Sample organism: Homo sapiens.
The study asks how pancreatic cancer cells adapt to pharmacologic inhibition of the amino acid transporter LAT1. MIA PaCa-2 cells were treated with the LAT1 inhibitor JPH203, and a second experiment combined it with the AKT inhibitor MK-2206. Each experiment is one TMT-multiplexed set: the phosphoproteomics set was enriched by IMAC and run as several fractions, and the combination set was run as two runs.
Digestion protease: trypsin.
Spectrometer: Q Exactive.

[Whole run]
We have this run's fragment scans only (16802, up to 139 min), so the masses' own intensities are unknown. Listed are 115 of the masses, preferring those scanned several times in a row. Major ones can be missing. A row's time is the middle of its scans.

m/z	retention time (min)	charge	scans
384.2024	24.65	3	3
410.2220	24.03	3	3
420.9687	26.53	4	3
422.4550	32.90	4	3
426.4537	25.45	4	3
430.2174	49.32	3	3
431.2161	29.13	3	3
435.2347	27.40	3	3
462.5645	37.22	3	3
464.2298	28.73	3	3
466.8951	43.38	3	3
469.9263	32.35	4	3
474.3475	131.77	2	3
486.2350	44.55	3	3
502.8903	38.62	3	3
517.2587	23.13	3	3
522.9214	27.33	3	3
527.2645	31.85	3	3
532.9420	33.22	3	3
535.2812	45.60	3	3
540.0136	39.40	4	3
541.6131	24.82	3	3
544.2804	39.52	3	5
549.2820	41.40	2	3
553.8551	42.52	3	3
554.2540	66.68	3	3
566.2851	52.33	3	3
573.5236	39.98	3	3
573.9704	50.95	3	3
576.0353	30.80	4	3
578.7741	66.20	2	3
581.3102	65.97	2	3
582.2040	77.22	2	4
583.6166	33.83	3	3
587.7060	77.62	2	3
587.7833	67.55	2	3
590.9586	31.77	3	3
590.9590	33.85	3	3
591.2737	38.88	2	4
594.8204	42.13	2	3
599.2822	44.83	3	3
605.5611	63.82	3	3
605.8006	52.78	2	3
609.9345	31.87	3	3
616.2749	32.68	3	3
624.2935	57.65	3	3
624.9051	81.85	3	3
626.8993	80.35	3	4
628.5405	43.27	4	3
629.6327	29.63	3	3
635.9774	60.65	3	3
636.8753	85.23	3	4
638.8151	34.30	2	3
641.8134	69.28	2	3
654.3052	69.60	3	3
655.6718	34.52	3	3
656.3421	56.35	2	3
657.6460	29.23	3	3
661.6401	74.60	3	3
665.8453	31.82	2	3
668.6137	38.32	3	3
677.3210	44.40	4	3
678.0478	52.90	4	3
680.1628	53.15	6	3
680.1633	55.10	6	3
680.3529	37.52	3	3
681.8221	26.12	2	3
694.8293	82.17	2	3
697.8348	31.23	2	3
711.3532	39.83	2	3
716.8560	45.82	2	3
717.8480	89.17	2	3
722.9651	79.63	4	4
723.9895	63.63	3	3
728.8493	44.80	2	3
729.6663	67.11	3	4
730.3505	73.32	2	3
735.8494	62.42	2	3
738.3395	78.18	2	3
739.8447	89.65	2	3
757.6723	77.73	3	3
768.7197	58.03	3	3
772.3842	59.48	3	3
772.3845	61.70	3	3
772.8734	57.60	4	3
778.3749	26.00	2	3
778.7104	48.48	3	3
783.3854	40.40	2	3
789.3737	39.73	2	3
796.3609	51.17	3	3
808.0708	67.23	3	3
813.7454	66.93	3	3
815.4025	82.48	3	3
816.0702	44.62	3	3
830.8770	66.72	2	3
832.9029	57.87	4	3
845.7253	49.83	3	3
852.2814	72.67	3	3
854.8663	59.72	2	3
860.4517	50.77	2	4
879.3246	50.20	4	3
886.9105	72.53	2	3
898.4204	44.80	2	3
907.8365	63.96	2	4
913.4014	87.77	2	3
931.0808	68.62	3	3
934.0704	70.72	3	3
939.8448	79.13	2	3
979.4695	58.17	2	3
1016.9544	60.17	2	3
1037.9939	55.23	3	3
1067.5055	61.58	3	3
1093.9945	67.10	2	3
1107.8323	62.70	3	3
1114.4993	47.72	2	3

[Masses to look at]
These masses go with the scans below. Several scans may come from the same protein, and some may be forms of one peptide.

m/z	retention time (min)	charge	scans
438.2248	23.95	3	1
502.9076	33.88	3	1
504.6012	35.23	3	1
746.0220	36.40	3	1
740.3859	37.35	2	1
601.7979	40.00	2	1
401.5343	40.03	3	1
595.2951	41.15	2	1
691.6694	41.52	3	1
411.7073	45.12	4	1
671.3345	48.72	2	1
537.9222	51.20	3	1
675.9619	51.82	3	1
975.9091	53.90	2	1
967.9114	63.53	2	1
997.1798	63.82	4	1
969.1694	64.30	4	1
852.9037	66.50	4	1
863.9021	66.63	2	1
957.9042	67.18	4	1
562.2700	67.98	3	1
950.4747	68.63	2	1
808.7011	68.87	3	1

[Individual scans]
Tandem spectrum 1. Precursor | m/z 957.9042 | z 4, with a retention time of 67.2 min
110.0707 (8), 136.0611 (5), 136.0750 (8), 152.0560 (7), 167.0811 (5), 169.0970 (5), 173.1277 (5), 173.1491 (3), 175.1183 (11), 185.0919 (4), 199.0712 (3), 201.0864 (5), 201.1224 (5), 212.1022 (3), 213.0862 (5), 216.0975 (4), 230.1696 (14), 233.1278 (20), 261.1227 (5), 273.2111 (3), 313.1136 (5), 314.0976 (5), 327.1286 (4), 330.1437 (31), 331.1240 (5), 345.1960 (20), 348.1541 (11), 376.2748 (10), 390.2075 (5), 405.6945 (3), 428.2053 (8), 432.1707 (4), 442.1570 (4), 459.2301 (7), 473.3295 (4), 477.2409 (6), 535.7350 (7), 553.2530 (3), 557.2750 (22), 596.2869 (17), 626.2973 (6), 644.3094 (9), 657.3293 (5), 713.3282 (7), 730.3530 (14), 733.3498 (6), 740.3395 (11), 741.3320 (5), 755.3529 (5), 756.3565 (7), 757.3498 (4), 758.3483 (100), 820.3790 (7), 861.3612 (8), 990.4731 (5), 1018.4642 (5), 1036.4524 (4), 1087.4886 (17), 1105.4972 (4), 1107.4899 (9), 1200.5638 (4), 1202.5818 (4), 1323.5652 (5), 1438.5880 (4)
Annotated peaks:
110.0707	imm H
136.0750	imm Y
173.1277	int. SL-CO
175.1183	y1+
185.0919	int. PD-CO
201.1224	int. SL
212.1022	int. NP
213.0862	int. PD
216.0975	int. NT
230.1696	intact tag
233.1278	int. PY-CO
261.1227	int. PY
313.1136	int. DNT-H2O
330.1437	int. PYS-H2O
331.1240	int. DNT
345.1960	b1+
348.1541	int. PYS
390.2075	y3+
432.1707	int. NTES
459.2301	y4-H3PO4+
557.2750	b3+
596.2869	y5-H3PO4+
626.2973	b4-H2O+
644.3094	b4+
730.3530	a5+
733.3498	y6-H3PO4+
740.3395	b5-H2O+
758.3483	b5+
820.3790	y7-H3PO4+
990.4731	a7+
1018.4642	b7+
1036.4524	y9-H3PO4+
1087.4886	b8-H2O+
1105.4972	b8+
1107.4899	y10-H3PO4+
1200.5638	b9-H2O+
1323.5652	y12-H3PO4+
1438.5880	y13-H3PO4+
Peptide call: (tmt)-DPDSNPYSLLDNTESDQTADTDASESHHS(ph)TNR
Certainty: 90%
From: RNA-binding protein FXR1 (FXR1, P51114)

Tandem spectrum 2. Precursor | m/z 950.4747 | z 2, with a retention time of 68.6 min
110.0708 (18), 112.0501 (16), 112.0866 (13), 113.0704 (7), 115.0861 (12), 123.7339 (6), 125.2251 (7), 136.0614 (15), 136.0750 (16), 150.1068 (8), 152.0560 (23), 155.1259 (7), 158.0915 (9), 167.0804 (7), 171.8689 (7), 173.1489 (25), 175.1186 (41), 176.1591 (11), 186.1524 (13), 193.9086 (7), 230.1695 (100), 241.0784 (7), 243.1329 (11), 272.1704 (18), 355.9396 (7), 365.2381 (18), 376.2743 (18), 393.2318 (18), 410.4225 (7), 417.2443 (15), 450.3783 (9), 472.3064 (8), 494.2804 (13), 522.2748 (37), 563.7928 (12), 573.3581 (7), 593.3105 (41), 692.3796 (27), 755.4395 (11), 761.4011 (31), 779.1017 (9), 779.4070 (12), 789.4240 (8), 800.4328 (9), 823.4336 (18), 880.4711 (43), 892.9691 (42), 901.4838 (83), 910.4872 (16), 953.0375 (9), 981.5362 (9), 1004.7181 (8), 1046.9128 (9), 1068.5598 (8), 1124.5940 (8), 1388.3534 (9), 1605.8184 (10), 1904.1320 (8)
Annotated peaks:
112.0866	imm R-NH3
136.0750	imm Y
158.0915	y1-NH3+
175.1186	y1+
230.1695	intact tag
365.2381	a1+
393.2318	b1+
417.2443	y3+
494.2804	a2+
522.2748	b2+
593.3105	b3+
692.3796	b4+
761.4011	b5-H3PO4+
901.4838	parent-H3PO4++
Peptide call: (tmt)-YEAVS(ph)PERLELER
Certainty: 99%
From: Mastermind-like protein 1 (MAML1, Q92585)

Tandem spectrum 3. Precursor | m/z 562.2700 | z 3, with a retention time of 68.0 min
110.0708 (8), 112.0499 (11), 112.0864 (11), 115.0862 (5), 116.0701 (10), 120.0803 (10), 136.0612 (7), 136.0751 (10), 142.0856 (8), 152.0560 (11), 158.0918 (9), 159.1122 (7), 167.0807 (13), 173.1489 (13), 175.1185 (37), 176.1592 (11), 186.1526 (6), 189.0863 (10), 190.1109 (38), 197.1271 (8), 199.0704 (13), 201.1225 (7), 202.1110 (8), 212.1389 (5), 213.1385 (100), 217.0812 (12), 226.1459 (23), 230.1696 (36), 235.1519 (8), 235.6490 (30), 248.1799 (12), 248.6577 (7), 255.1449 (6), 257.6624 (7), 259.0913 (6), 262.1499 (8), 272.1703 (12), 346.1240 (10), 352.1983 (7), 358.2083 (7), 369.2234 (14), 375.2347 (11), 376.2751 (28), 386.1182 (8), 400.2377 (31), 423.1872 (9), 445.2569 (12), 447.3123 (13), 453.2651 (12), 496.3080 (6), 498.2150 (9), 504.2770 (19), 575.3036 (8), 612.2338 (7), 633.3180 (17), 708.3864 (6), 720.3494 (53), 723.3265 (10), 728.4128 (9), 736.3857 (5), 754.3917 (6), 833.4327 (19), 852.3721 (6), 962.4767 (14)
Annotated peaks:
112.0864	imm R-NH3
158.0918	y1-NH3+
175.1185	y1+
230.1696	intact tag
262.1499	y2+
346.1240	int. SEE
358.2083	y3-NH3+
375.2347	y3+
400.2377	b2-H3PO4+
498.2150	b2+
504.2770	y4+
633.3180	y5+
720.3494	y6+
723.3265	b4+
754.3917	b5-H3PO4+
833.4327	y7+
852.3721	b5+
962.4767	y8+
Peptide call: (tmt)-TS(ph)PQELSEELSR
Certainty: 80%
Lower-ranked matches: (tmt)-T(ph)SPQELSEELSR 20%
From: E3 ubiquitin-protein ligase NEDD4-like (NEDD4L, Q96PU5)

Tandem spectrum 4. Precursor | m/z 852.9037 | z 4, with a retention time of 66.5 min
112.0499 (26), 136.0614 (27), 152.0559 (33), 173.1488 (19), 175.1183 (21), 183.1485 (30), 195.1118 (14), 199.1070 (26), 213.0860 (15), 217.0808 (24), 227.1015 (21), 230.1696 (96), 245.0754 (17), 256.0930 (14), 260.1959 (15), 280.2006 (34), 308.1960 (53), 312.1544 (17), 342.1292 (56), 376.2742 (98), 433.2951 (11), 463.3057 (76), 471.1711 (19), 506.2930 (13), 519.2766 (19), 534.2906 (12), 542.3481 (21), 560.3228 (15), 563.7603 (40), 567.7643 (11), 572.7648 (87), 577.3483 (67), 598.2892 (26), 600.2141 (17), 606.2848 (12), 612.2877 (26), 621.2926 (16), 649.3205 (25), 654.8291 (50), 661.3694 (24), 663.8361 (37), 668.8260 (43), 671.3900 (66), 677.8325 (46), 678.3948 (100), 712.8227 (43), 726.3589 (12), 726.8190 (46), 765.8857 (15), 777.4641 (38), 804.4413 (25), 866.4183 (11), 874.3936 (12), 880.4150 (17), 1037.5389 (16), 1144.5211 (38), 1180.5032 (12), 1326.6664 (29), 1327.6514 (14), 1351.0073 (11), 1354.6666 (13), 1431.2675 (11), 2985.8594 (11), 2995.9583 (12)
Annotated peaks:
230.1696	intact tag
308.1960	int. PLP
342.1292	int. PED
376.2742	y1+
463.3057	y2+
471.1711	int. PEDE
534.2906	int. PPLPE
560.3228	y3-NH3+
572.7648	b8-H3PO4++
577.3483	y3+
600.2141	int. PEDEE
621.2926	b9-H3PO4++
649.3205	int. PPLPED
654.8291	y10++
661.3694	y4-NH3+
677.8325	b10-H3PO4++
678.3948	y4+
726.3589	b11-H3PO4++
726.8190	b10++
777.4641	y5+
874.3936	b5-NH3+
880.4150	b13++
1144.5211	b8-H3PO4+
1354.6666	b10-H3PO4+
Peptide call: (tmt)-EREC(cam)SPSS(ph)PLPPLPEDEEGSEVTNSK(tmt)
Certainty: 50%
Lower-ranked matches: (tmt)-EREC(cam)S(ph)PSSPLPPLPEDEEGSEVTNSK(tmt) 20%; (tmt)-EREC(cam)SPS(ph)SPLPPLPEDEEGSEVTNSK(tmt) 20%
From: Protein lin-37 homolog (LIN37, Q96GY3)

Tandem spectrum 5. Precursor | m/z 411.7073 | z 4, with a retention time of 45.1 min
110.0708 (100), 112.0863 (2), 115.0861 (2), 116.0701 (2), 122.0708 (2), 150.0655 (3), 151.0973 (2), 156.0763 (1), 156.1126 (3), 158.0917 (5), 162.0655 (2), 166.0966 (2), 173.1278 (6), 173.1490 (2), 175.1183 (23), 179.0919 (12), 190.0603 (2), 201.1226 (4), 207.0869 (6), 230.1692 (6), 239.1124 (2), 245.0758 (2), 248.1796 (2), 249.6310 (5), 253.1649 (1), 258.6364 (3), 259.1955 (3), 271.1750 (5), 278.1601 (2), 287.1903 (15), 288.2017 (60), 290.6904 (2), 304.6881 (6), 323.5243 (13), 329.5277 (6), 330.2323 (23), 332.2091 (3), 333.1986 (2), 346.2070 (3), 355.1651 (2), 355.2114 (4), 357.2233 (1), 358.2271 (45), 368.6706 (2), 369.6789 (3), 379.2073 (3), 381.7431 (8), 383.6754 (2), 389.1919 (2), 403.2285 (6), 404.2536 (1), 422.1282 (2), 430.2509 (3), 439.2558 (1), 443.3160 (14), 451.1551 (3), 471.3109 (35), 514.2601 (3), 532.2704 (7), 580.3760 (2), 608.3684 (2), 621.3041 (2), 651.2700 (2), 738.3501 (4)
Annotated peaks:
110.0708	imm H
112.0863	imm R-NH3
158.0917	y1-NH3+
173.1278	int. TV-CO
175.1183	y1+
201.1226	int. TV
230.1692	intact tag
239.1124	int. HT
245.0758	int. ED
259.1955	a1+
271.1750	y2-NH3+
287.1903	b1+
288.2017	y2+
304.6881	b4++
330.2323	a2+
346.2070	b5-H2O++
355.2114	b5++
358.2271	b2+
369.6789	y6-H3PO4++
403.2285	y3+
439.2558	b7-H3PO4++
443.3160	a3+
471.3109	b3+
514.2601	y4-H2O+
532.2704	y4+
580.3760	a4+
608.3684	b4+
738.3501	y6-H3PO4+
Peptide call: (tmt)-GALHTVS(ph)HEDIR
Certainty: 95%
From: Liprin-alpha-1 (PPFIA1, Q13136)

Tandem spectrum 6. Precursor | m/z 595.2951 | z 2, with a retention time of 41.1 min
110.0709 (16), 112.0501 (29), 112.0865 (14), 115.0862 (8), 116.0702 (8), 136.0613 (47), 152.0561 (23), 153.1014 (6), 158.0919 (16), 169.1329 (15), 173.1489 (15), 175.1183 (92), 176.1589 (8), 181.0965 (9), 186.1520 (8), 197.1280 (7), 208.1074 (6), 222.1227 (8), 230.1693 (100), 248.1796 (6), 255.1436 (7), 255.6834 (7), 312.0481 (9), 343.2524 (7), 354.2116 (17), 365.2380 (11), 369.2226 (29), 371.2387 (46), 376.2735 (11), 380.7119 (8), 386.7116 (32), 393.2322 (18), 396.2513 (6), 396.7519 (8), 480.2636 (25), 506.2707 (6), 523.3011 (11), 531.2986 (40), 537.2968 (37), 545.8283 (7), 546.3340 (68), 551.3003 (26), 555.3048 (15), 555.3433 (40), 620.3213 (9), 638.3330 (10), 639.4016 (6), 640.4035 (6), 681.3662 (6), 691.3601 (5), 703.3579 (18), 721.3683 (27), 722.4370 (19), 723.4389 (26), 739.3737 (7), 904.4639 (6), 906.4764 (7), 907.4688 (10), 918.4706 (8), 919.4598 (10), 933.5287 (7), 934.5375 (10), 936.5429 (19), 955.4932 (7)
Annotated peaks:
112.0865	imm R-NH3
158.0919	y1-NH3+
175.1183	y1+
230.1693	intact tag
354.2116	y3-NH3+
365.2380	a1+
371.2387	y3+
393.2322	b1+
480.2636	b2+
523.3011	a3+
551.3003	b3+
620.3213	b4-H2O+
638.3330	b4+
721.3683	b5-H3PO4+
Peptide call: (tmt)-YSAST(ph)PVR
Certainty: 95%
From: Centriolin (CNTRL, Q7Z7A1)

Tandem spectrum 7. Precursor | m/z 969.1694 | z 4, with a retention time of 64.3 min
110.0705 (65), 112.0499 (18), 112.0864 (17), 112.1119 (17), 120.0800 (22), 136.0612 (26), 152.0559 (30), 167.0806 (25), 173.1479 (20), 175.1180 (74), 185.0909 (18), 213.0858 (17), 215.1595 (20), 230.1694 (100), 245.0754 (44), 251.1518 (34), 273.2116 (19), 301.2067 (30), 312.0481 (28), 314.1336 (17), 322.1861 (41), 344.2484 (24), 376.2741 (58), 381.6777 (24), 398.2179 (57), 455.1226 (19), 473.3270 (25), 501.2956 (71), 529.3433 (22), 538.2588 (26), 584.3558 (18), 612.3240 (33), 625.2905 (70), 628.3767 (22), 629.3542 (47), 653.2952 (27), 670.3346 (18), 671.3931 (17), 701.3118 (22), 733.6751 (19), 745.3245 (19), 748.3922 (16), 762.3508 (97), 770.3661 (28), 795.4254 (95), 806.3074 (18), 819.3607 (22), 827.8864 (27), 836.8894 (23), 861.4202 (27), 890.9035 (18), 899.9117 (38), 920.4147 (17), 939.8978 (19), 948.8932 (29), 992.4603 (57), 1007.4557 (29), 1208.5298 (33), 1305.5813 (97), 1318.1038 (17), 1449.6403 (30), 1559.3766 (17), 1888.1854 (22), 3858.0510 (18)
Annotated peaks:
110.0705	imm H
112.0864	imm R-NH3
120.0800	imm F
167.0806	int. SP-H2O
175.1180	y1+
185.0909	int. SP
230.1694	intact tag
245.0754	int. ED
251.1518	b2++
314.1336	int. PSE
322.1861	y2+
381.6777	y6++
398.2179	b5-H3PO4++
501.2956	b2+
538.2588	y4+
612.3240	b3-NH3+
625.2905	y5+
629.3542	b3+
653.2952	y11++
670.3346	b10-H3PO4++
745.3245	y6-NH3+
762.3508	y6+
770.3661	b12-H3PO4++
795.4254	b5-H3PO4+
819.3607	b12++
827.8864	b13-H3PO4++
861.4202	y7+
899.9117	b15-H3PO4++
939.8978	y17++
948.8932	b15++
992.4603	y8+
1208.5298	y10+
1305.5813	y11+
1449.6403	y13+
Peptide call: (tmt)-RDQPS(ph)PC(cam)LSSAEDSGVDEGQGSPSEMVHSSEFR
Certainty: 99%
From: Pleckstrin homology domain-containing family M member 2 (PLEKHM2, Q8IWE5)

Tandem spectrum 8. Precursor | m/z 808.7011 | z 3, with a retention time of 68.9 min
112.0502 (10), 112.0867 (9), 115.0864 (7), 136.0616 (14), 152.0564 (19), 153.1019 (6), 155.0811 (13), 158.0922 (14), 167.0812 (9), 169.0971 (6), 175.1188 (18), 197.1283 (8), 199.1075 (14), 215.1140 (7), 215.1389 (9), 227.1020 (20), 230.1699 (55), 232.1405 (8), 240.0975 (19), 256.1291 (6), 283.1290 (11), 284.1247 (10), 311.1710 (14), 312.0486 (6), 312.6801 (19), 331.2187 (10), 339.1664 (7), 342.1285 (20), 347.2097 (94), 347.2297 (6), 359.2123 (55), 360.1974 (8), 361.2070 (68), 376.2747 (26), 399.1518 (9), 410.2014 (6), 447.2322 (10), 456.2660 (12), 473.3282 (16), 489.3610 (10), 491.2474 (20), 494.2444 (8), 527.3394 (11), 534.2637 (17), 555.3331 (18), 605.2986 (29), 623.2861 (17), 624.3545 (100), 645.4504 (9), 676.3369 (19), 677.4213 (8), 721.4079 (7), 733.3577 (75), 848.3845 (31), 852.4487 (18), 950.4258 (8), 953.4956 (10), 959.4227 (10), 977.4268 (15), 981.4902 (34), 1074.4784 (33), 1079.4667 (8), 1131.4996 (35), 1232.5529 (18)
Annotated peaks:
112.0867	imm R-NH3
155.0811	int. GP
158.0922	y1-NH3+
175.1188	y1+
197.1283	int. PV
199.1075	int. PE-CO
215.1140	y2-NH3+
215.1389	int. LT
227.1020	int. PE
230.1699	intact tag
232.1405	y2+
256.1291	int. TGP
284.1247	int. GPE
331.2187	a1+
342.1285	int. PED
359.2123	b1+
360.1974	y4+
399.1518	int. GPED
447.2322	y5+
456.2660	b2+
527.3394	a3+
534.2637	y6+
555.3331	b3+
605.2986	y7+
624.3545	b4-H3PO4+
676.3369	y8+
721.4079	b5-H3PO4+
733.3577	y9+
848.3845	y10+
852.4487	b6-H3PO4+
950.4258	b6+
959.4227	y11-H2O+
977.4268	y11+
981.4902	b7-H3PO4+
1074.4784	y12+
1079.4667	b7+
1131.4996	y13+
1232.5529	y14+
Peptide call: (tmt)-EPVS(ph)PMELTGPEDGAASSGAGR
Certainty: 99%
From: Lysine-specific demethylase 4B (KDM4B, O94953)

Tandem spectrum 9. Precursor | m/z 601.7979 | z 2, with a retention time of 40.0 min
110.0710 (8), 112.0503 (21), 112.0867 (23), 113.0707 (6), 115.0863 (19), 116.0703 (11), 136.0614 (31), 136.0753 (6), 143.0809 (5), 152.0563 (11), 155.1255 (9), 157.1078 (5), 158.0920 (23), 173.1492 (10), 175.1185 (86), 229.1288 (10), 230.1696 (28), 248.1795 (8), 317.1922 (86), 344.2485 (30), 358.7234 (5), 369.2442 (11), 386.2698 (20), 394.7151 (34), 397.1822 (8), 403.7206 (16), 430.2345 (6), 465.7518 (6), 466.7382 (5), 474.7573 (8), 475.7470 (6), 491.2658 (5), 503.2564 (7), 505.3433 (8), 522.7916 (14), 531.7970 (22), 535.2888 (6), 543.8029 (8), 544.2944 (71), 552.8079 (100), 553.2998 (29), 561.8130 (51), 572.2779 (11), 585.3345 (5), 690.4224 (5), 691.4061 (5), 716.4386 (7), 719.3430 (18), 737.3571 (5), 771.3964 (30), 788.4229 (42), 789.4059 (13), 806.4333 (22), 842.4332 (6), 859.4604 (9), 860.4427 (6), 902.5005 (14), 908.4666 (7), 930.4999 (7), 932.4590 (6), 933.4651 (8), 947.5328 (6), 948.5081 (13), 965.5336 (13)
Annotated peaks:
112.0867	imm R-NH3
115.0863	int. AA-CO
143.0809	int. AA
157.1078	y1-H2O+
158.0920	y1-NH3+
175.1185	y1+
229.1288	y2-NH3+
230.1696	intact tag
317.1922	y3+
386.2698	b1+
394.7151	b5-H3PO4++
430.2345	b6-H3PO4++
465.7518	b7-H3PO4++
503.2564	y5+
505.3433	a2+
552.8079	parent-H3PO4++
572.2779	y6-H3PO4+
719.3430	y7-H3PO4+
788.4229	b5-H3PO4+
859.4604	b6-H3PO4+
930.4999	b7-H3PO4+
Peptide call: (tmt)-RFS(ph)ADAAR
Certainty: 99%
From: Probable ATP-dependent RNA helicase DDX52 (DDX52, Q9Y2R4)

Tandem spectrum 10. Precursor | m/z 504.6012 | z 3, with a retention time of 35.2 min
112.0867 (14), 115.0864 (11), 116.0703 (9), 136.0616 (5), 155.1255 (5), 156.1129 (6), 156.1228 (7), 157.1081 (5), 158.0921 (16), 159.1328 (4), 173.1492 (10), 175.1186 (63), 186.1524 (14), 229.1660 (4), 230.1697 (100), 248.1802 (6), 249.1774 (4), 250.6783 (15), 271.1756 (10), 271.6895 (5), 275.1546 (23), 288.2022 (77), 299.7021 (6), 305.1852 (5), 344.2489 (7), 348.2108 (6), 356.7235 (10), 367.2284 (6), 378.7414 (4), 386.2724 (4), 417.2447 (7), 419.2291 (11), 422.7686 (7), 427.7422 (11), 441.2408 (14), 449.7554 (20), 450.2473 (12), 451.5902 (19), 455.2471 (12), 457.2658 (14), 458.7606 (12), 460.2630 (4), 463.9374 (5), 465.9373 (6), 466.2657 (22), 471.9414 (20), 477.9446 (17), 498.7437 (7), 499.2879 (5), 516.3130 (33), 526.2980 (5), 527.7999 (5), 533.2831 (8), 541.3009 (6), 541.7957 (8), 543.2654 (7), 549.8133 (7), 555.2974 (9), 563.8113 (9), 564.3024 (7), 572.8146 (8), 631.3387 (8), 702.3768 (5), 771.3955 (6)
Annotated peaks:
112.0867	imm R-NH3
157.1081	y1-H2O+
158.0921	y1-NH3+
175.1186	y1+
230.1697	intact tag
271.1756	y2-NH3+
271.6895	b2++
288.2022	y2+
356.7235	b4-H3PO4++
386.2724	b1+
417.2447	y3+
449.7554	b6-H3PO4++
471.9414	parent-H3PO4+++
498.7437	b6++
499.2879	y4-NH3+
516.3130	y4+
563.8113	b8-H3PO4++
631.3387	y5+
702.3768	y6+
771.3955	y7-H3PO4+
Peptide call: (tmt)-RRTS(ph)ADVEIR
Certainty: 85%
Lower-ranked matches: (tmt)-RRT(ph)SADVEIR 15%
From: Helicase SRCAP (SRCAP, Q6ZRS2)

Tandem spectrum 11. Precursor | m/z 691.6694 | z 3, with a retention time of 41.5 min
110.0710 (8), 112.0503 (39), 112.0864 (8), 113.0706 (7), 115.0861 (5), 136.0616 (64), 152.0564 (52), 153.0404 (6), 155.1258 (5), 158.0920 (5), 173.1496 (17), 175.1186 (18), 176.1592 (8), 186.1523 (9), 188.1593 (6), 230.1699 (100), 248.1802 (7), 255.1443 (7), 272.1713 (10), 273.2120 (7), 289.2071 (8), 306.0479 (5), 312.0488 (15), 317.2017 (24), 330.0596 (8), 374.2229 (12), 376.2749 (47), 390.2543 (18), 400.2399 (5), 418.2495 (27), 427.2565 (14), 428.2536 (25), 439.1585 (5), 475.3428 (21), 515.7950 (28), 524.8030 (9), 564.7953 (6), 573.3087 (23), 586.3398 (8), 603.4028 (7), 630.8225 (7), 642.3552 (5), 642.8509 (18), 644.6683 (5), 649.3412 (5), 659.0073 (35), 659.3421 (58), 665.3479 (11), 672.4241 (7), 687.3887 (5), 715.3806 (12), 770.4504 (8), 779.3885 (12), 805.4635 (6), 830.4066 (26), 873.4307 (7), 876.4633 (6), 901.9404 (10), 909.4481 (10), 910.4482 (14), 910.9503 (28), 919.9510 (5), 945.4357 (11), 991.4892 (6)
Annotated peaks:
112.0864	imm R-NH3
230.1699	intact tag
289.2071	a1+
317.2017	b1+
376.2749	y1+
390.2543	a2+
400.2399	b2-H2O+
418.2495	b2+
475.3428	y2+
515.7950	y7-H3PO4++
573.3087	y8-H3PO4++
586.3398	b4+
603.4028	y3+
630.8225	y9-H3PO4++
659.0073	parent-H3PO4+++
659.3421	parent-H3PO4+++ 13C
672.4241	y4-H2O+
687.3887	a5+
715.3806	b5+
779.3885	y12-H3PO4++
805.4635	y5+
830.4066	b6+
945.4357	b7+
Peptide call: (tmt)-STPAEDDS(ph)RDSQVK(tmt)
Certainty: 75%
Lower-ranked matches: (tmt)-STPAEDDSRDS(ph)QVK(tmt) 25%
From: LIM domain and actin-binding protein 1 (LIMA1, Q9UHB6)

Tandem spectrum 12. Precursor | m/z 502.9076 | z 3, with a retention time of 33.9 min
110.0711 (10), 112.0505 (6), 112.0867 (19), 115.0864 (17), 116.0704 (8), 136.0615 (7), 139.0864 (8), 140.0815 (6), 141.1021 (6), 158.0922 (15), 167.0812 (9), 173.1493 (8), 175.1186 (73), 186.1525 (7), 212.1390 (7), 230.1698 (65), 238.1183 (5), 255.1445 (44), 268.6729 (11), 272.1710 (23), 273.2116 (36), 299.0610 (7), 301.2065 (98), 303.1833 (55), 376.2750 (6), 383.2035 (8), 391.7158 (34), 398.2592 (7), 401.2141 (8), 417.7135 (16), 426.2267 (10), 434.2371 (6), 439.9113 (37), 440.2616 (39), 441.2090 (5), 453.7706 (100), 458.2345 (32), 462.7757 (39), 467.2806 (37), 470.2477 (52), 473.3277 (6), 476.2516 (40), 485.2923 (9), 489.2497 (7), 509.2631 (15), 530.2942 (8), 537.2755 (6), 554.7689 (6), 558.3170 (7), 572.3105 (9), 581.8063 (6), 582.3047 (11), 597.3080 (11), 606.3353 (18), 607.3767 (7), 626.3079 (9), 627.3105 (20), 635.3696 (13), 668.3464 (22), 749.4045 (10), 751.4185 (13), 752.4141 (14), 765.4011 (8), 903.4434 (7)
Annotated peaks:
112.0867	imm R-NH3
158.0922	y1-NH3+
175.1186	y1+
230.1698	intact tag
273.2116	a1+
301.2065	b1+
383.2035	y3-H2O+
391.7158	y7++
398.2592	b2+
401.2141	y3+
426.2267	y8-H3PO4++
441.2090	y4-NH3+
458.2345	y4+
470.2477	parent-H3PO4+++
476.2516	b7-H3PO4++
530.2942	a3+
554.7689	y10-H3PO4++
597.3080	y5-NH3+
627.3105	b4-H3PO4+
668.3464	y6-NH3+
765.4011	y7-NH3+
Peptide call: (tmt)-APC(cam)S(ph)PARGPER
Certainty: 98%
From: Zinc finger protein with KRAB and SCAN domains 4 (ZKSCAN4, Q969J2)

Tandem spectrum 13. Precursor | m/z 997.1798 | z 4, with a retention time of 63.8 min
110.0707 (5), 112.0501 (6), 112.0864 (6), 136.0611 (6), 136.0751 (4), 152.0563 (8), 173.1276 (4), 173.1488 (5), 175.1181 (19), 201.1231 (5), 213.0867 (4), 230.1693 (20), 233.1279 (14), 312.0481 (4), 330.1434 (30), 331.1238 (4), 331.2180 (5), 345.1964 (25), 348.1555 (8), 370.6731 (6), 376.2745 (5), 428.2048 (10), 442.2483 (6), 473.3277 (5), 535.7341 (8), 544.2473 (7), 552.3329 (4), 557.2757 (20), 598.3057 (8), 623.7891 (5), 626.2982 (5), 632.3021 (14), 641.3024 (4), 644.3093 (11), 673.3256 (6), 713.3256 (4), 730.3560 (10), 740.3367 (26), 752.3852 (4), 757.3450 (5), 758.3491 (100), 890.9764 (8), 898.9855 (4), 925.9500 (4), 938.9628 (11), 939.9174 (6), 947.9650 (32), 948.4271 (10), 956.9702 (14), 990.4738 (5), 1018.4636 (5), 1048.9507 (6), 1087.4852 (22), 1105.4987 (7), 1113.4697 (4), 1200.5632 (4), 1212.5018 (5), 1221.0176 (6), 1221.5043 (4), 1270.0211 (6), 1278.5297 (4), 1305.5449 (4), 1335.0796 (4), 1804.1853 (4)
Annotated peaks:
110.0707	imm H
112.0864	imm R-NH3
136.0751	imm Y
173.1276	int. SL-CO
175.1181	y1+
201.1231	int. SL
213.0867	int. PD
230.1693	intact tag
330.1434	int. PYS-H2O
331.1238	int. DNT
331.2180	y2+
345.1964	b1+
348.1555	int. PYS
442.2483	b2+
557.2757	b3+
626.2982	b4-H2O+
632.3021	y11-H2O++
641.3024	y11++
644.3093	b4+
730.3560	a5+
740.3367	b5-H2O+
752.3852	y6-H2O+
758.3491	b5+
990.4738	a7+
1018.4636	b7+
1048.9507	y19-H3PO4++
1087.4852	b8-H2O+
1105.4987	b8+
1113.4697	y20-H3PO4++
1200.5632	b9-H2O+
1221.0176	y22-H3PO4++
1278.5297	y23-H3PO4++
1335.0796	y24-H3PO4++
Peptide call: (tmt)-DPDSNPYSLLDNTES(ph)DQTADTDASESHHSTNRR picked at isotope +1
Certainty: 25%
Lower-ranked matches: (tmt)-DPDSNPYSLLDNTESDQTADTDASESHHS(ph)TNRR picked at isotope +1 20%; (tmt)-DPDSNPYSLLDNTESDQTADTDASESHHST(ph)NRR picked at isotope +1 10%; (tmt)-DPDSNPYSLLDNTESDQT(ph)ADTDASESHHSTNRR picked at isotope +1 10%; none of these 35%
From: RNA-binding protein FXR1 (FXR1, P51114), if the peptide is right

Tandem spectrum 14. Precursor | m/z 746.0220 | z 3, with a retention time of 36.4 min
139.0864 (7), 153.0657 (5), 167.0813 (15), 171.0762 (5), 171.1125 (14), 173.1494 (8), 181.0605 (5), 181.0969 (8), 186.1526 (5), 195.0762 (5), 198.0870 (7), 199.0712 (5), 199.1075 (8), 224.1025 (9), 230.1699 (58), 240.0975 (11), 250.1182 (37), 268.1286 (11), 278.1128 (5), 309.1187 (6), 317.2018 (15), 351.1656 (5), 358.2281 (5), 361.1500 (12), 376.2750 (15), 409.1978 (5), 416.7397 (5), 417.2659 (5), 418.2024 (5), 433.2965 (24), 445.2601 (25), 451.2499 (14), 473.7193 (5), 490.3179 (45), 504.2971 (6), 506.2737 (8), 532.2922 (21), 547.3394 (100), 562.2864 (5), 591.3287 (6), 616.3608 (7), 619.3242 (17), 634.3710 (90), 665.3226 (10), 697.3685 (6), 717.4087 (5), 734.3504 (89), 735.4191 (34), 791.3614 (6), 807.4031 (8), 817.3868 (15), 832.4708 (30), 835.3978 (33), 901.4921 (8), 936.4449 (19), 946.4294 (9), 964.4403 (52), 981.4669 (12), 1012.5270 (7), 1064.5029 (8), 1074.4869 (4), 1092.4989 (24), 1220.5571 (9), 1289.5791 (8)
Annotated peaks: nothing assigned
Peptide call: no confident match

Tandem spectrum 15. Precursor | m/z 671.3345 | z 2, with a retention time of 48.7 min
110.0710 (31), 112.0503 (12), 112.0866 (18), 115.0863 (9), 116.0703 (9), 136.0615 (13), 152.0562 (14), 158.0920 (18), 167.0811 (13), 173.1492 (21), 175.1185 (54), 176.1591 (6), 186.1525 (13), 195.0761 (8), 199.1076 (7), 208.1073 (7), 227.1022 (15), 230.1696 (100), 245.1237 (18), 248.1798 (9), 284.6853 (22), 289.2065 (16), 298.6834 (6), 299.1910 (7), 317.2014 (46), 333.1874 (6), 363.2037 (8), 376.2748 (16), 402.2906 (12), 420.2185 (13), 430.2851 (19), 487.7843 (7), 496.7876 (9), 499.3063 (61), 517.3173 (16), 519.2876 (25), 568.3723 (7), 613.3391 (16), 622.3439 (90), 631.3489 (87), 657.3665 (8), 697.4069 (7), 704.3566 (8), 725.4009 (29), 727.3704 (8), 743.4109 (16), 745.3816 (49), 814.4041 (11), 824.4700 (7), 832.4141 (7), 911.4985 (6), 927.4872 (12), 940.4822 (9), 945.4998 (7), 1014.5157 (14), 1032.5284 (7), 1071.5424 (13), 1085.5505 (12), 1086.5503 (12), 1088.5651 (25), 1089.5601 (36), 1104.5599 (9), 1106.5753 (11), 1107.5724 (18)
Annotated peaks:
112.0866	imm R-NH3
158.0920	y1-NH3+
175.1185	y1+
199.1076	int. PE-CO
227.1022	int. PE
230.1696	intact tag
245.1237	y2-NH3+
289.2065	a1+
317.2014	b1+
333.1874	y3+
402.2906	a2+
420.2185	y4+
430.2851	b2+
499.3063	b3-H3PO4+
519.2876	y5+
622.3439	parent-H3PO4++
725.4009	b5-H3PO4+
727.3704	y7-H2O+
745.3816	y7+
814.4041	y8-H3PO4+
824.4700	b6-H3PO4+
911.4985	b7-H3PO4+
927.4872	y9-H3PO4+
Peptide call: (tmt)-SIS(ph)PEVSASR
Certainty: 99%
From: Little elongation complex subunit 1 (ICE1, Q9Y2F5)

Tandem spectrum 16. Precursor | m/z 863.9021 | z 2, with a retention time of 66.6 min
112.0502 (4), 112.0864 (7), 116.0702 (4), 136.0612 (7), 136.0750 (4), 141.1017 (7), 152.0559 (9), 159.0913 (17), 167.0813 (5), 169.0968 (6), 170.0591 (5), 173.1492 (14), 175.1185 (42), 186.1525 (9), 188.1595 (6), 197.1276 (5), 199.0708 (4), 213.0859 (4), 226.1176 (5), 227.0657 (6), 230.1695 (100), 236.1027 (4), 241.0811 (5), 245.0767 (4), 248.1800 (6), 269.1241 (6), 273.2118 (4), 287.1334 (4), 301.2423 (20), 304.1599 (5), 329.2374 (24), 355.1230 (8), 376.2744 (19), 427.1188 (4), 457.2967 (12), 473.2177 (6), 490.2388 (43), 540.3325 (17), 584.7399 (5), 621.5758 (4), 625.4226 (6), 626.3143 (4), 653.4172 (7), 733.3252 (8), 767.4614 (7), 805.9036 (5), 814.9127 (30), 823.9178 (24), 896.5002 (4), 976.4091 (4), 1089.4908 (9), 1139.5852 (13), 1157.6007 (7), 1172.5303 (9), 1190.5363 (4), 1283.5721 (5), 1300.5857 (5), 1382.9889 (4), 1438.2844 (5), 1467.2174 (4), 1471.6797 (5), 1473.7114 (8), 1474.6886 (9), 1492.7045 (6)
Annotated peaks:
112.0864	imm R-NH3
159.0913	imm W
175.1185	y1+
230.1695	intact tag
287.1334	y2-NH3+
301.2423	a1+
304.1599	y2+
329.2374	b1+
457.2967	b2+
473.2177	y3-NH3+
490.2388	y3+
540.3325	b3-H3PO4+
653.4172	b4-H3PO4+
733.3252	y5+
767.4614	b5-H3PO4+
814.9127	parent-H3PO4++
896.5002	b6-H3PO4+
976.4091	y7+
1089.4908	y8+
1139.5852	b8-H3PO4+
1172.5303	y9-H3PO4+
1300.5857	y10-H3PO4+
Peptide call: (tmt)-VQT(ph)LNEQDWER
Certainty: 99%
From: Liprin-alpha-1 (PPFIA1, Q13136)

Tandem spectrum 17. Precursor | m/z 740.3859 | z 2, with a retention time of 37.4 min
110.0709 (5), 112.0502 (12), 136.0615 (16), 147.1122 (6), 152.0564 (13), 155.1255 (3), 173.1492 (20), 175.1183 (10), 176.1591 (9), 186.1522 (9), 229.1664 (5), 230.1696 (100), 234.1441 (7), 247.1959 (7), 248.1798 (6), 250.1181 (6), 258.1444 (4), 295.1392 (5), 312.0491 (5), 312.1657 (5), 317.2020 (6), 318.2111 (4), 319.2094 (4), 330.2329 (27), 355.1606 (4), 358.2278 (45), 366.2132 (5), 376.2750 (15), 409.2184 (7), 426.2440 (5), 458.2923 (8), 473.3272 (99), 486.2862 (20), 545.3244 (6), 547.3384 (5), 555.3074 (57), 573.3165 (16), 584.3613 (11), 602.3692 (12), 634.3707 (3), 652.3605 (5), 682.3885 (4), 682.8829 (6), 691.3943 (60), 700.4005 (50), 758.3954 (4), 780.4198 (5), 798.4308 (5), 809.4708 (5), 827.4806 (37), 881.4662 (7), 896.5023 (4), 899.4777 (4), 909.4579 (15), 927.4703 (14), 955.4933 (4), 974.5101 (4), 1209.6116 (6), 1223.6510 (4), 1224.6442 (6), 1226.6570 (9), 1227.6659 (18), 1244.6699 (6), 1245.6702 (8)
Annotated peaks:
230.1696	intact tag
330.2329	a1+
355.1606	int. PQE
358.2278	b1+
376.2750	y1+
458.2923	a2+
473.3272	y2+
486.2862	b2+
555.3074	b3-H3PO4+
584.3613	y3-H2O+
602.3692	y3+
652.3605	b4-H3PO4+
691.3943	parent-H3PO4++
780.4198	b5-H3PO4+
809.4708	y5-H2O+
827.4806	y5+
896.5023	y6-H3PO4+
909.4579	b6-H3PO4+
Peptide call: (tmt)-QQS(ph)PQEPK(tmt)
Certainty: 99%
From: LIM domain and actin-binding protein 1 (LIMA1, Q9UHB6)

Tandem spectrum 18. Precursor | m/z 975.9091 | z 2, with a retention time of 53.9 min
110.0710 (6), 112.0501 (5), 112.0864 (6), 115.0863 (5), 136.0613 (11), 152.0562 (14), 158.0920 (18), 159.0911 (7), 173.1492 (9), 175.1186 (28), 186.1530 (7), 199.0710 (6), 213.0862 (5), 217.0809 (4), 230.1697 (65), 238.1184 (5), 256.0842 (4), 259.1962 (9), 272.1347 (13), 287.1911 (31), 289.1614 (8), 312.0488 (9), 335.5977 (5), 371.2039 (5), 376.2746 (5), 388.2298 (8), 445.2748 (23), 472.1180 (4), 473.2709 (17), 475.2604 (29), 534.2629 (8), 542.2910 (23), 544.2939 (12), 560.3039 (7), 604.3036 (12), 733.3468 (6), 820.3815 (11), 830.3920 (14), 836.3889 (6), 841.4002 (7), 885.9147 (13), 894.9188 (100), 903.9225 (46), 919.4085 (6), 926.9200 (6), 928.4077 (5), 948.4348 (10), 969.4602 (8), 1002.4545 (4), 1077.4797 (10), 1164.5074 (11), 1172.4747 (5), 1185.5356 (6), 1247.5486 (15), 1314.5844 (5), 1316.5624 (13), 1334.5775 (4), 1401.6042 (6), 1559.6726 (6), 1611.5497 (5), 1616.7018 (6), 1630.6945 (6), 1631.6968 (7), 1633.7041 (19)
Annotated peaks:
112.0864	imm R-NH3
158.0920	y1-NH3+
159.0911	imm W
175.1186	y1+
230.1697	intact tag
259.1962	a1+
272.1347	y3-NH3+
287.1911	b1+
289.1614	y3+
371.2039	y4-NH3+
388.2298	y4+
445.2748	a2+
473.2709	b2+
475.2604	y5+
542.2910	b3-H3PO4+
604.3036	y6+
733.3468	y7+
820.3815	y8+
926.9200	parent-H3PO4++
948.4348	y9+
1077.4797	y10+
1164.5074	y11+
1247.5486	y12-CH4SO+
Peptide call: (tmt)-GWS(ph)M(ox)SEQSEESVGGR
Certainty: 80%
Lower-ranked matches: (tmt)-GWSM(ox)S(ph)EQSEESVGGR 20%
From: LIM domain and actin-binding protein 1 (LIMA1, Q9UHB6)

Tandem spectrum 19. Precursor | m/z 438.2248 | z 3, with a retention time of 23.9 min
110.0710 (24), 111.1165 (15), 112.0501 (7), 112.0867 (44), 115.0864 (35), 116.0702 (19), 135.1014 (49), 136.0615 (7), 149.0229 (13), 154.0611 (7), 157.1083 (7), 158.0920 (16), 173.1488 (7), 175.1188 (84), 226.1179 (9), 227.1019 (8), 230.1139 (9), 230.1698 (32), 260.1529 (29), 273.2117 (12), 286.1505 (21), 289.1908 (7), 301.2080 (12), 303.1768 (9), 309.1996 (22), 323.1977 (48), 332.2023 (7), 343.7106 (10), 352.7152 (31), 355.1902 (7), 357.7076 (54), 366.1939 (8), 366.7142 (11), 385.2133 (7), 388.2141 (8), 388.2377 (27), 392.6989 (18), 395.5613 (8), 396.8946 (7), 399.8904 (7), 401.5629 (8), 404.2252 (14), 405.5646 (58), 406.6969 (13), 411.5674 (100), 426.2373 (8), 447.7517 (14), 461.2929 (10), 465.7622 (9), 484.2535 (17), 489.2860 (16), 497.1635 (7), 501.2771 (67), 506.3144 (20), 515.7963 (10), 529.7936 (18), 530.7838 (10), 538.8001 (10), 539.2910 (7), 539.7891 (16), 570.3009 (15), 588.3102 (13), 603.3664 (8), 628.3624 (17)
Annotated peaks:
112.0867	imm R-NH3
157.1083	y1-H2O+
158.0920	y1-NH3+
175.1188	y1+
230.1139	int. TQ
230.1698	intact tag
273.2117	a1+
286.1505	y2-NH3+
301.2080	b1+
303.1768	y2+
323.1977	b4++
357.7076	b5-H3PO4++
388.2377	b2+
404.2252	y3+
405.5646	parent-H3PO4+++
406.6969	b5++
461.2929	a3+
484.2535	y4-NH3+
489.2860	b3+
501.2771	y4+
570.3009	y5-H3PO4+
628.3624	b4-NH3+
Peptide call: (tmt)-ASTRS(ph)PTQR
Certainty: 99%
From: Pleckstrin homology domain-containing family M member 2 (PLEKHM2, Q8IWE5)

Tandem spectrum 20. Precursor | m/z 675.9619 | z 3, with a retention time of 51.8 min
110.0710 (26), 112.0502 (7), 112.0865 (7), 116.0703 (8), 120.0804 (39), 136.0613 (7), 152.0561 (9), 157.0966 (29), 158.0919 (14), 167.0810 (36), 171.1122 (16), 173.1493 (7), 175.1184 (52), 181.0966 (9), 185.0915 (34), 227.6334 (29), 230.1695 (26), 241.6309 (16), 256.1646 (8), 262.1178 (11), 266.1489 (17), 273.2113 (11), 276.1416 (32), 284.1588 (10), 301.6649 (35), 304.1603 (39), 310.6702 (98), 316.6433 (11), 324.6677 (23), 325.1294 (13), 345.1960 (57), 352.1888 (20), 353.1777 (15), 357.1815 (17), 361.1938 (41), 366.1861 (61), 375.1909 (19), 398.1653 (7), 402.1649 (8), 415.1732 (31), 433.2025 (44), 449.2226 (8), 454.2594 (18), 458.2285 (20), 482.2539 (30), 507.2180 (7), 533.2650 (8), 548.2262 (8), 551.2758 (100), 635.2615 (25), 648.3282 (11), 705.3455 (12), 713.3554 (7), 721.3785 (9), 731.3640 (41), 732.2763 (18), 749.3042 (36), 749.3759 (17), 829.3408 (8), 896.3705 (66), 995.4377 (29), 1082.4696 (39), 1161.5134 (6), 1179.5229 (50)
Annotated peaks:
110.0710	imm H
112.0865	imm R-NH3
120.0804	imm F
157.0966	int. PS-CO
158.0919	y1-NH3+
167.0810	int. PS-H2O
175.1184	y1+
185.0915	int. PS
230.1695	intact tag
241.6309	b2++
262.1178	int. FN
266.1489	int. PSV-H2O
276.1416	b3-H3PO4++
284.1588	int. PSV
304.1603	y2+
324.6677	b4-H3PO4++
325.1294	b3++
345.1960	b1+
375.1909	b5-H3PO4++
415.1732	b5-H2O++
433.2025	y3+
454.2594	a2+
482.2539	b2+
507.2180	b7-H2O++
548.2262	y4+
551.2758	b3-H3PO4+
635.2615	y5+
648.3282	b4-H3PO4+
732.2763	y6-NH3+
749.3042	y6+
749.3759	b5-H3PO4+
829.3408	b5-H2O+
896.3705	y7+
995.4377	y8+
1082.4696	y9+
1161.5134	y10-H2O+
1179.5229	y10+
Peptide call: (tmt)-DHS(ph)PTPSVFNSDEER
Certainty: 99%
From: Pre-mRNA 3'-end-processing factor FIP1 (FIP1L1, Q6UN15)

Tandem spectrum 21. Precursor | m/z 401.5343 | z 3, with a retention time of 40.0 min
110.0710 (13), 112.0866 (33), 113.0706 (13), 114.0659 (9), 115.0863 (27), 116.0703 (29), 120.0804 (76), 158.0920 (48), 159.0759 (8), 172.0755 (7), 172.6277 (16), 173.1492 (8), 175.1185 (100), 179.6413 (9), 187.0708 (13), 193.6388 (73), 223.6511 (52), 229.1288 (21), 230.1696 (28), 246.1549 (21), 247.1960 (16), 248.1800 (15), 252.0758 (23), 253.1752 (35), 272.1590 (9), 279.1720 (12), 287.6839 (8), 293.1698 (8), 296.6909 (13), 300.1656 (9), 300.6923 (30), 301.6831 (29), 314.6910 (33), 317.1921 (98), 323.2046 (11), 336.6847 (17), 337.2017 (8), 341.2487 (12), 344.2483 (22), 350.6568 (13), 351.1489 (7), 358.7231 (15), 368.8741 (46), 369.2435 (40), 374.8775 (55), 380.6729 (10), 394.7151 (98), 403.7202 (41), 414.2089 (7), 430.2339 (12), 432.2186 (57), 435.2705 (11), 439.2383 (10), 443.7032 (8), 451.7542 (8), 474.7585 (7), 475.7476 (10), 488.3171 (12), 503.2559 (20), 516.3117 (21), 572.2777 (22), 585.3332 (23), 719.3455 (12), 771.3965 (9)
Same neutral mass as scan 9, at another charge and at about the same time. The peaks in common include scan 9's y1+, y3+ and y5+.
Annotated peaks:
112.0866	imm R-NH3
120.0804	imm F
158.0920	y1-NH3+
159.0759	int. AD-CO
175.1185	y1+
187.0708	int. AD
193.6388	b1++
229.1288	y2-NH3+
230.1696	intact tag
246.1549	y2+
300.1656	y3-NH3+
301.6831	b3-H3PO4++
317.1921	y3+
337.2017	b4-H3PO4++
368.8741	parent-H3PO4+++
394.7151	b5-H3PO4++
414.2089	y4-H2O+
430.2339	b6-H3PO4++
432.2186	y4+
443.7032	b5++
503.2559	y5+
516.3117	b2-NH3+
572.2777	y6-H3PO4+
719.3455	y7-H3PO4+
Peptide call: (tmt)-RFS(ph)ADAAR
Certainty: 99%
From: Probable ATP-dependent RNA helicase DDX52 (DDX52, Q9Y2R4)

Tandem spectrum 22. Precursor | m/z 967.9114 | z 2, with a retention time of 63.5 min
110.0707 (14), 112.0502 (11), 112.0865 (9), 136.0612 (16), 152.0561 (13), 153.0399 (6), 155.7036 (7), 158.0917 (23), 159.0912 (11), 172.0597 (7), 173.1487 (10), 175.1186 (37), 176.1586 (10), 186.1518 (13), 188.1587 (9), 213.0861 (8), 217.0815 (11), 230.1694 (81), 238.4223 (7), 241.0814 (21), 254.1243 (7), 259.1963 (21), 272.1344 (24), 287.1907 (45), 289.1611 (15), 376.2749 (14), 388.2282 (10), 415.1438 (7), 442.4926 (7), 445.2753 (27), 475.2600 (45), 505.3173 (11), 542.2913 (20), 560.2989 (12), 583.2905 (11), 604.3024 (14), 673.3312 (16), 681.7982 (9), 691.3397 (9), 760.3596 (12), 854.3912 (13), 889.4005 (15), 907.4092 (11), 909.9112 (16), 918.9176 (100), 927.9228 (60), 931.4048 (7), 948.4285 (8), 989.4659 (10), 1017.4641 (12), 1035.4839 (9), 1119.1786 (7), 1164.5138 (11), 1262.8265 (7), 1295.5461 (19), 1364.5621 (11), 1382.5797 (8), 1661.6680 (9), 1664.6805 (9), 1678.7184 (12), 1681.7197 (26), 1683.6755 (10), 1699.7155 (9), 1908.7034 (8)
Annotated peaks:
112.0865	imm R-NH3
158.0917	y1-NH3+
159.0912	imm W
175.1186	y1+
217.0815	int. SE
230.1694	intact tag
259.1963	a1+
272.1344	y3-NH3+
287.1907	b1+
289.1611	y3+
388.2282	y4+
445.2753	a2+
475.2600	y5+
542.2913	b3-H3PO4+
604.3024	y6+
673.3312	b4-H3PO4+
760.3596	b5-H3PO4+
889.4005	b6-H3PO4+
918.9176	parent-H3PO4++
931.4048	y9-NH3+
948.4285	y9+
1017.4641	b7-H3PO4+
1164.5138	y11+
1295.5461	y12+
1364.5621	y13-H3PO4+
Peptide call: (tmt)-GWS(ph)MSEQSEESVGGR
Certainty: 60%
Lower-ranked matches: (tmt)-GWSMS(ph)EQSEESVGGR 35%
From: LIM domain and actin-binding protein 1 (LIMA1, Q9UHB6)

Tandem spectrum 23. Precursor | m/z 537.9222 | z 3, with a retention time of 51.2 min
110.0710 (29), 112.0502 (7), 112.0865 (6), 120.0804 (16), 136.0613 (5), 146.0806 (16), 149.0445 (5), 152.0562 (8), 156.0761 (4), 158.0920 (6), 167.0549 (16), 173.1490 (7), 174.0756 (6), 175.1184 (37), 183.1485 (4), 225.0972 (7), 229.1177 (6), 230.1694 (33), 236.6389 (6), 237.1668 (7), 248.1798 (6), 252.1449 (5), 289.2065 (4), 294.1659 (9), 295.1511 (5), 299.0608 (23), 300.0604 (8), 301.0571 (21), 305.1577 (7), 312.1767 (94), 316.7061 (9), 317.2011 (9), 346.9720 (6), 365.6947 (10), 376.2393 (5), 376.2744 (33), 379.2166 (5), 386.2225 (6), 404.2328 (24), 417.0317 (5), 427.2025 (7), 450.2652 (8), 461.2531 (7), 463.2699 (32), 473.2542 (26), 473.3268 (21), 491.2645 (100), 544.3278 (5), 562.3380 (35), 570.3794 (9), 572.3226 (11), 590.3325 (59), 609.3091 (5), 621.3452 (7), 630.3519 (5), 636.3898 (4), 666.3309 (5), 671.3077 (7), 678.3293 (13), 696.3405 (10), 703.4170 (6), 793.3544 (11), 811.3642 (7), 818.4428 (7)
Annotated peaks:
110.0710	imm H
112.0865	imm R-NH3
158.0920	y1-NH3+
175.1184	y1+
229.1177	int. LD
230.1694	intact tag
289.2065	a1+
294.1659	y2-H2O+
295.1511	y2-NH3+
305.1577	y5-H3PO4++
312.1767	y2+
317.2011	b1+
376.2393	a2+
386.2225	b2-H2O+
404.2328	b2+
427.2025	y3+
463.2699	a3+
473.2542	b3-H2O+
491.2645	b3+
562.3380	a4+
572.3226	b4-H2O+
590.3325	b4+
609.3091	y5-H3PO4+
696.3405	y6-H3PO4+
703.4170	b5+
811.3642	y7-H3PO4+
818.4428	b6+
Peptide call: (tmt)-SSSVLDSS(ph)LDHR
Certainty: 90%
Lower-ranked matches: (tmt)-SSSVLDS(ph)SLDHR 5%
From: Cilia- and flagella-associated protein 97 (CFAP97, Q9P2B7)

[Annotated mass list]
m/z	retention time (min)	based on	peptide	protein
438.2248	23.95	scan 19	(tmt)-ASTRS(ph)PTQR	PLEKHM2
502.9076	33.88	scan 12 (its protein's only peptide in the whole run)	(tmt)-APC(cam)S(ph)PARGPER	ZKSCAN4 (rests on one peptide)
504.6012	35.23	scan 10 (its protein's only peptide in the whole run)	(tmt)-RRTS(ph)ADVEIR (site uncertain)	SRCAP (rests on one peptide)
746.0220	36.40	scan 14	unknown	-
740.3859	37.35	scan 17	(tmt)-QQS(ph)PQEPK(tmt)	LIMA1
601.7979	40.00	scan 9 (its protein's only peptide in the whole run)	(tmt)-RFS(ph)ADAAR	DDX52 (rests on one peptide)
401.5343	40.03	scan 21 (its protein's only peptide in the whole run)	(tmt)-RFS(ph)ADAAR	DDX52 (rests on one peptide)
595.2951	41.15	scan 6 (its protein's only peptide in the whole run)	(tmt)-YSAST(ph)PVR	CNTRL (rests on one peptide)
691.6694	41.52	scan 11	(tmt)-STPAEDDS(ph)RDSQVK(tmt) (site uncertain)	LIMA1
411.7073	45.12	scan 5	(tmt)-GALHTVS(ph)HEDIR	PPFIA1
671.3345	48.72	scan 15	(tmt)-SIS(ph)PEVSASR	ICE1
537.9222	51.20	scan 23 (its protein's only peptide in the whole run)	(tmt)-SSSVLDSS(ph)LDHR (site uncertain)	CFAP97 (rests on one peptide)
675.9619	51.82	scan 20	(tmt)-DHS(ph)PTPSVFNSDEER	FIP1L1
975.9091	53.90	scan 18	(tmt)-GWS(ph)M(ox)SEQSEESVGGR (site uncertain)	LIMA1
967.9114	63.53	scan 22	(tmt)-GWS(ph)MSEQSEESVGGR (site uncertain)	LIMA1
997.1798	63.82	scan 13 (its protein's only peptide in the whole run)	(tmt)-DPDSNPYSLLDNTES(ph)DQTADTDASESHHSTNRR picked at isotope +1 (only a guess)	FXR1, if the peptide is right (rests on one peptide)
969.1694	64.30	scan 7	(tmt)-RDQPS(ph)PC(cam)LSSAEDSGVDEGQGSPSEMVHSSEFR	PLEKHM2
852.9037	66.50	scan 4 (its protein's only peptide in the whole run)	(tmt)-EREC(cam)SPSS(ph)PLPPLPEDEEGSEVTNSK(tmt) (site uncertain)	LIN37 (rests on one peptide)
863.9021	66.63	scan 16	(tmt)-VQT(ph)LNEQDWER	PPFIA1
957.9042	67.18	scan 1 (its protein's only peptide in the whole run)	(tmt)-DPDSNPYSLLDNTESDQTADTDASESHHS(ph)TNR	FXR1 (rests on one peptide)
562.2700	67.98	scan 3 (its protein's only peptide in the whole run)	(tmt)-TS(ph)PQELSEELSR (site uncertain)	NEDD4L (rests on one peptide)
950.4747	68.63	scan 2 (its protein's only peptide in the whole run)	(tmt)-YEAVS(ph)PERLELER	MAML1 (rests on one peptide)
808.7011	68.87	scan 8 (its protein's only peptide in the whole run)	(tmt)-EPVS(ph)PMELTGPEDGAASSGAGR	KDM4B (rests on one peptide)

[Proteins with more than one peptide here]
- Scans 5 and 16: 2 peptides of Liprin-alpha-1 (PPFIA1, Q13136). These scans cover residues 570-580 and 757-768 of its 1202 residues.
- Scans 7 and 19: 2 peptides of Pleckstrin homology domain-containing family M member 2 (PLEKHM2, Q8IWE5). These scans cover residues 260-268 and 555-587 of its 1019 residues.
- Scans 11, 17, 18 and 22: 3 peptides of LIM domain and actin-binding protein 1 (LIMA1, Q9UHB6). These scans cover residues 336-349, 615-629 and 696-703 of its 759 residues.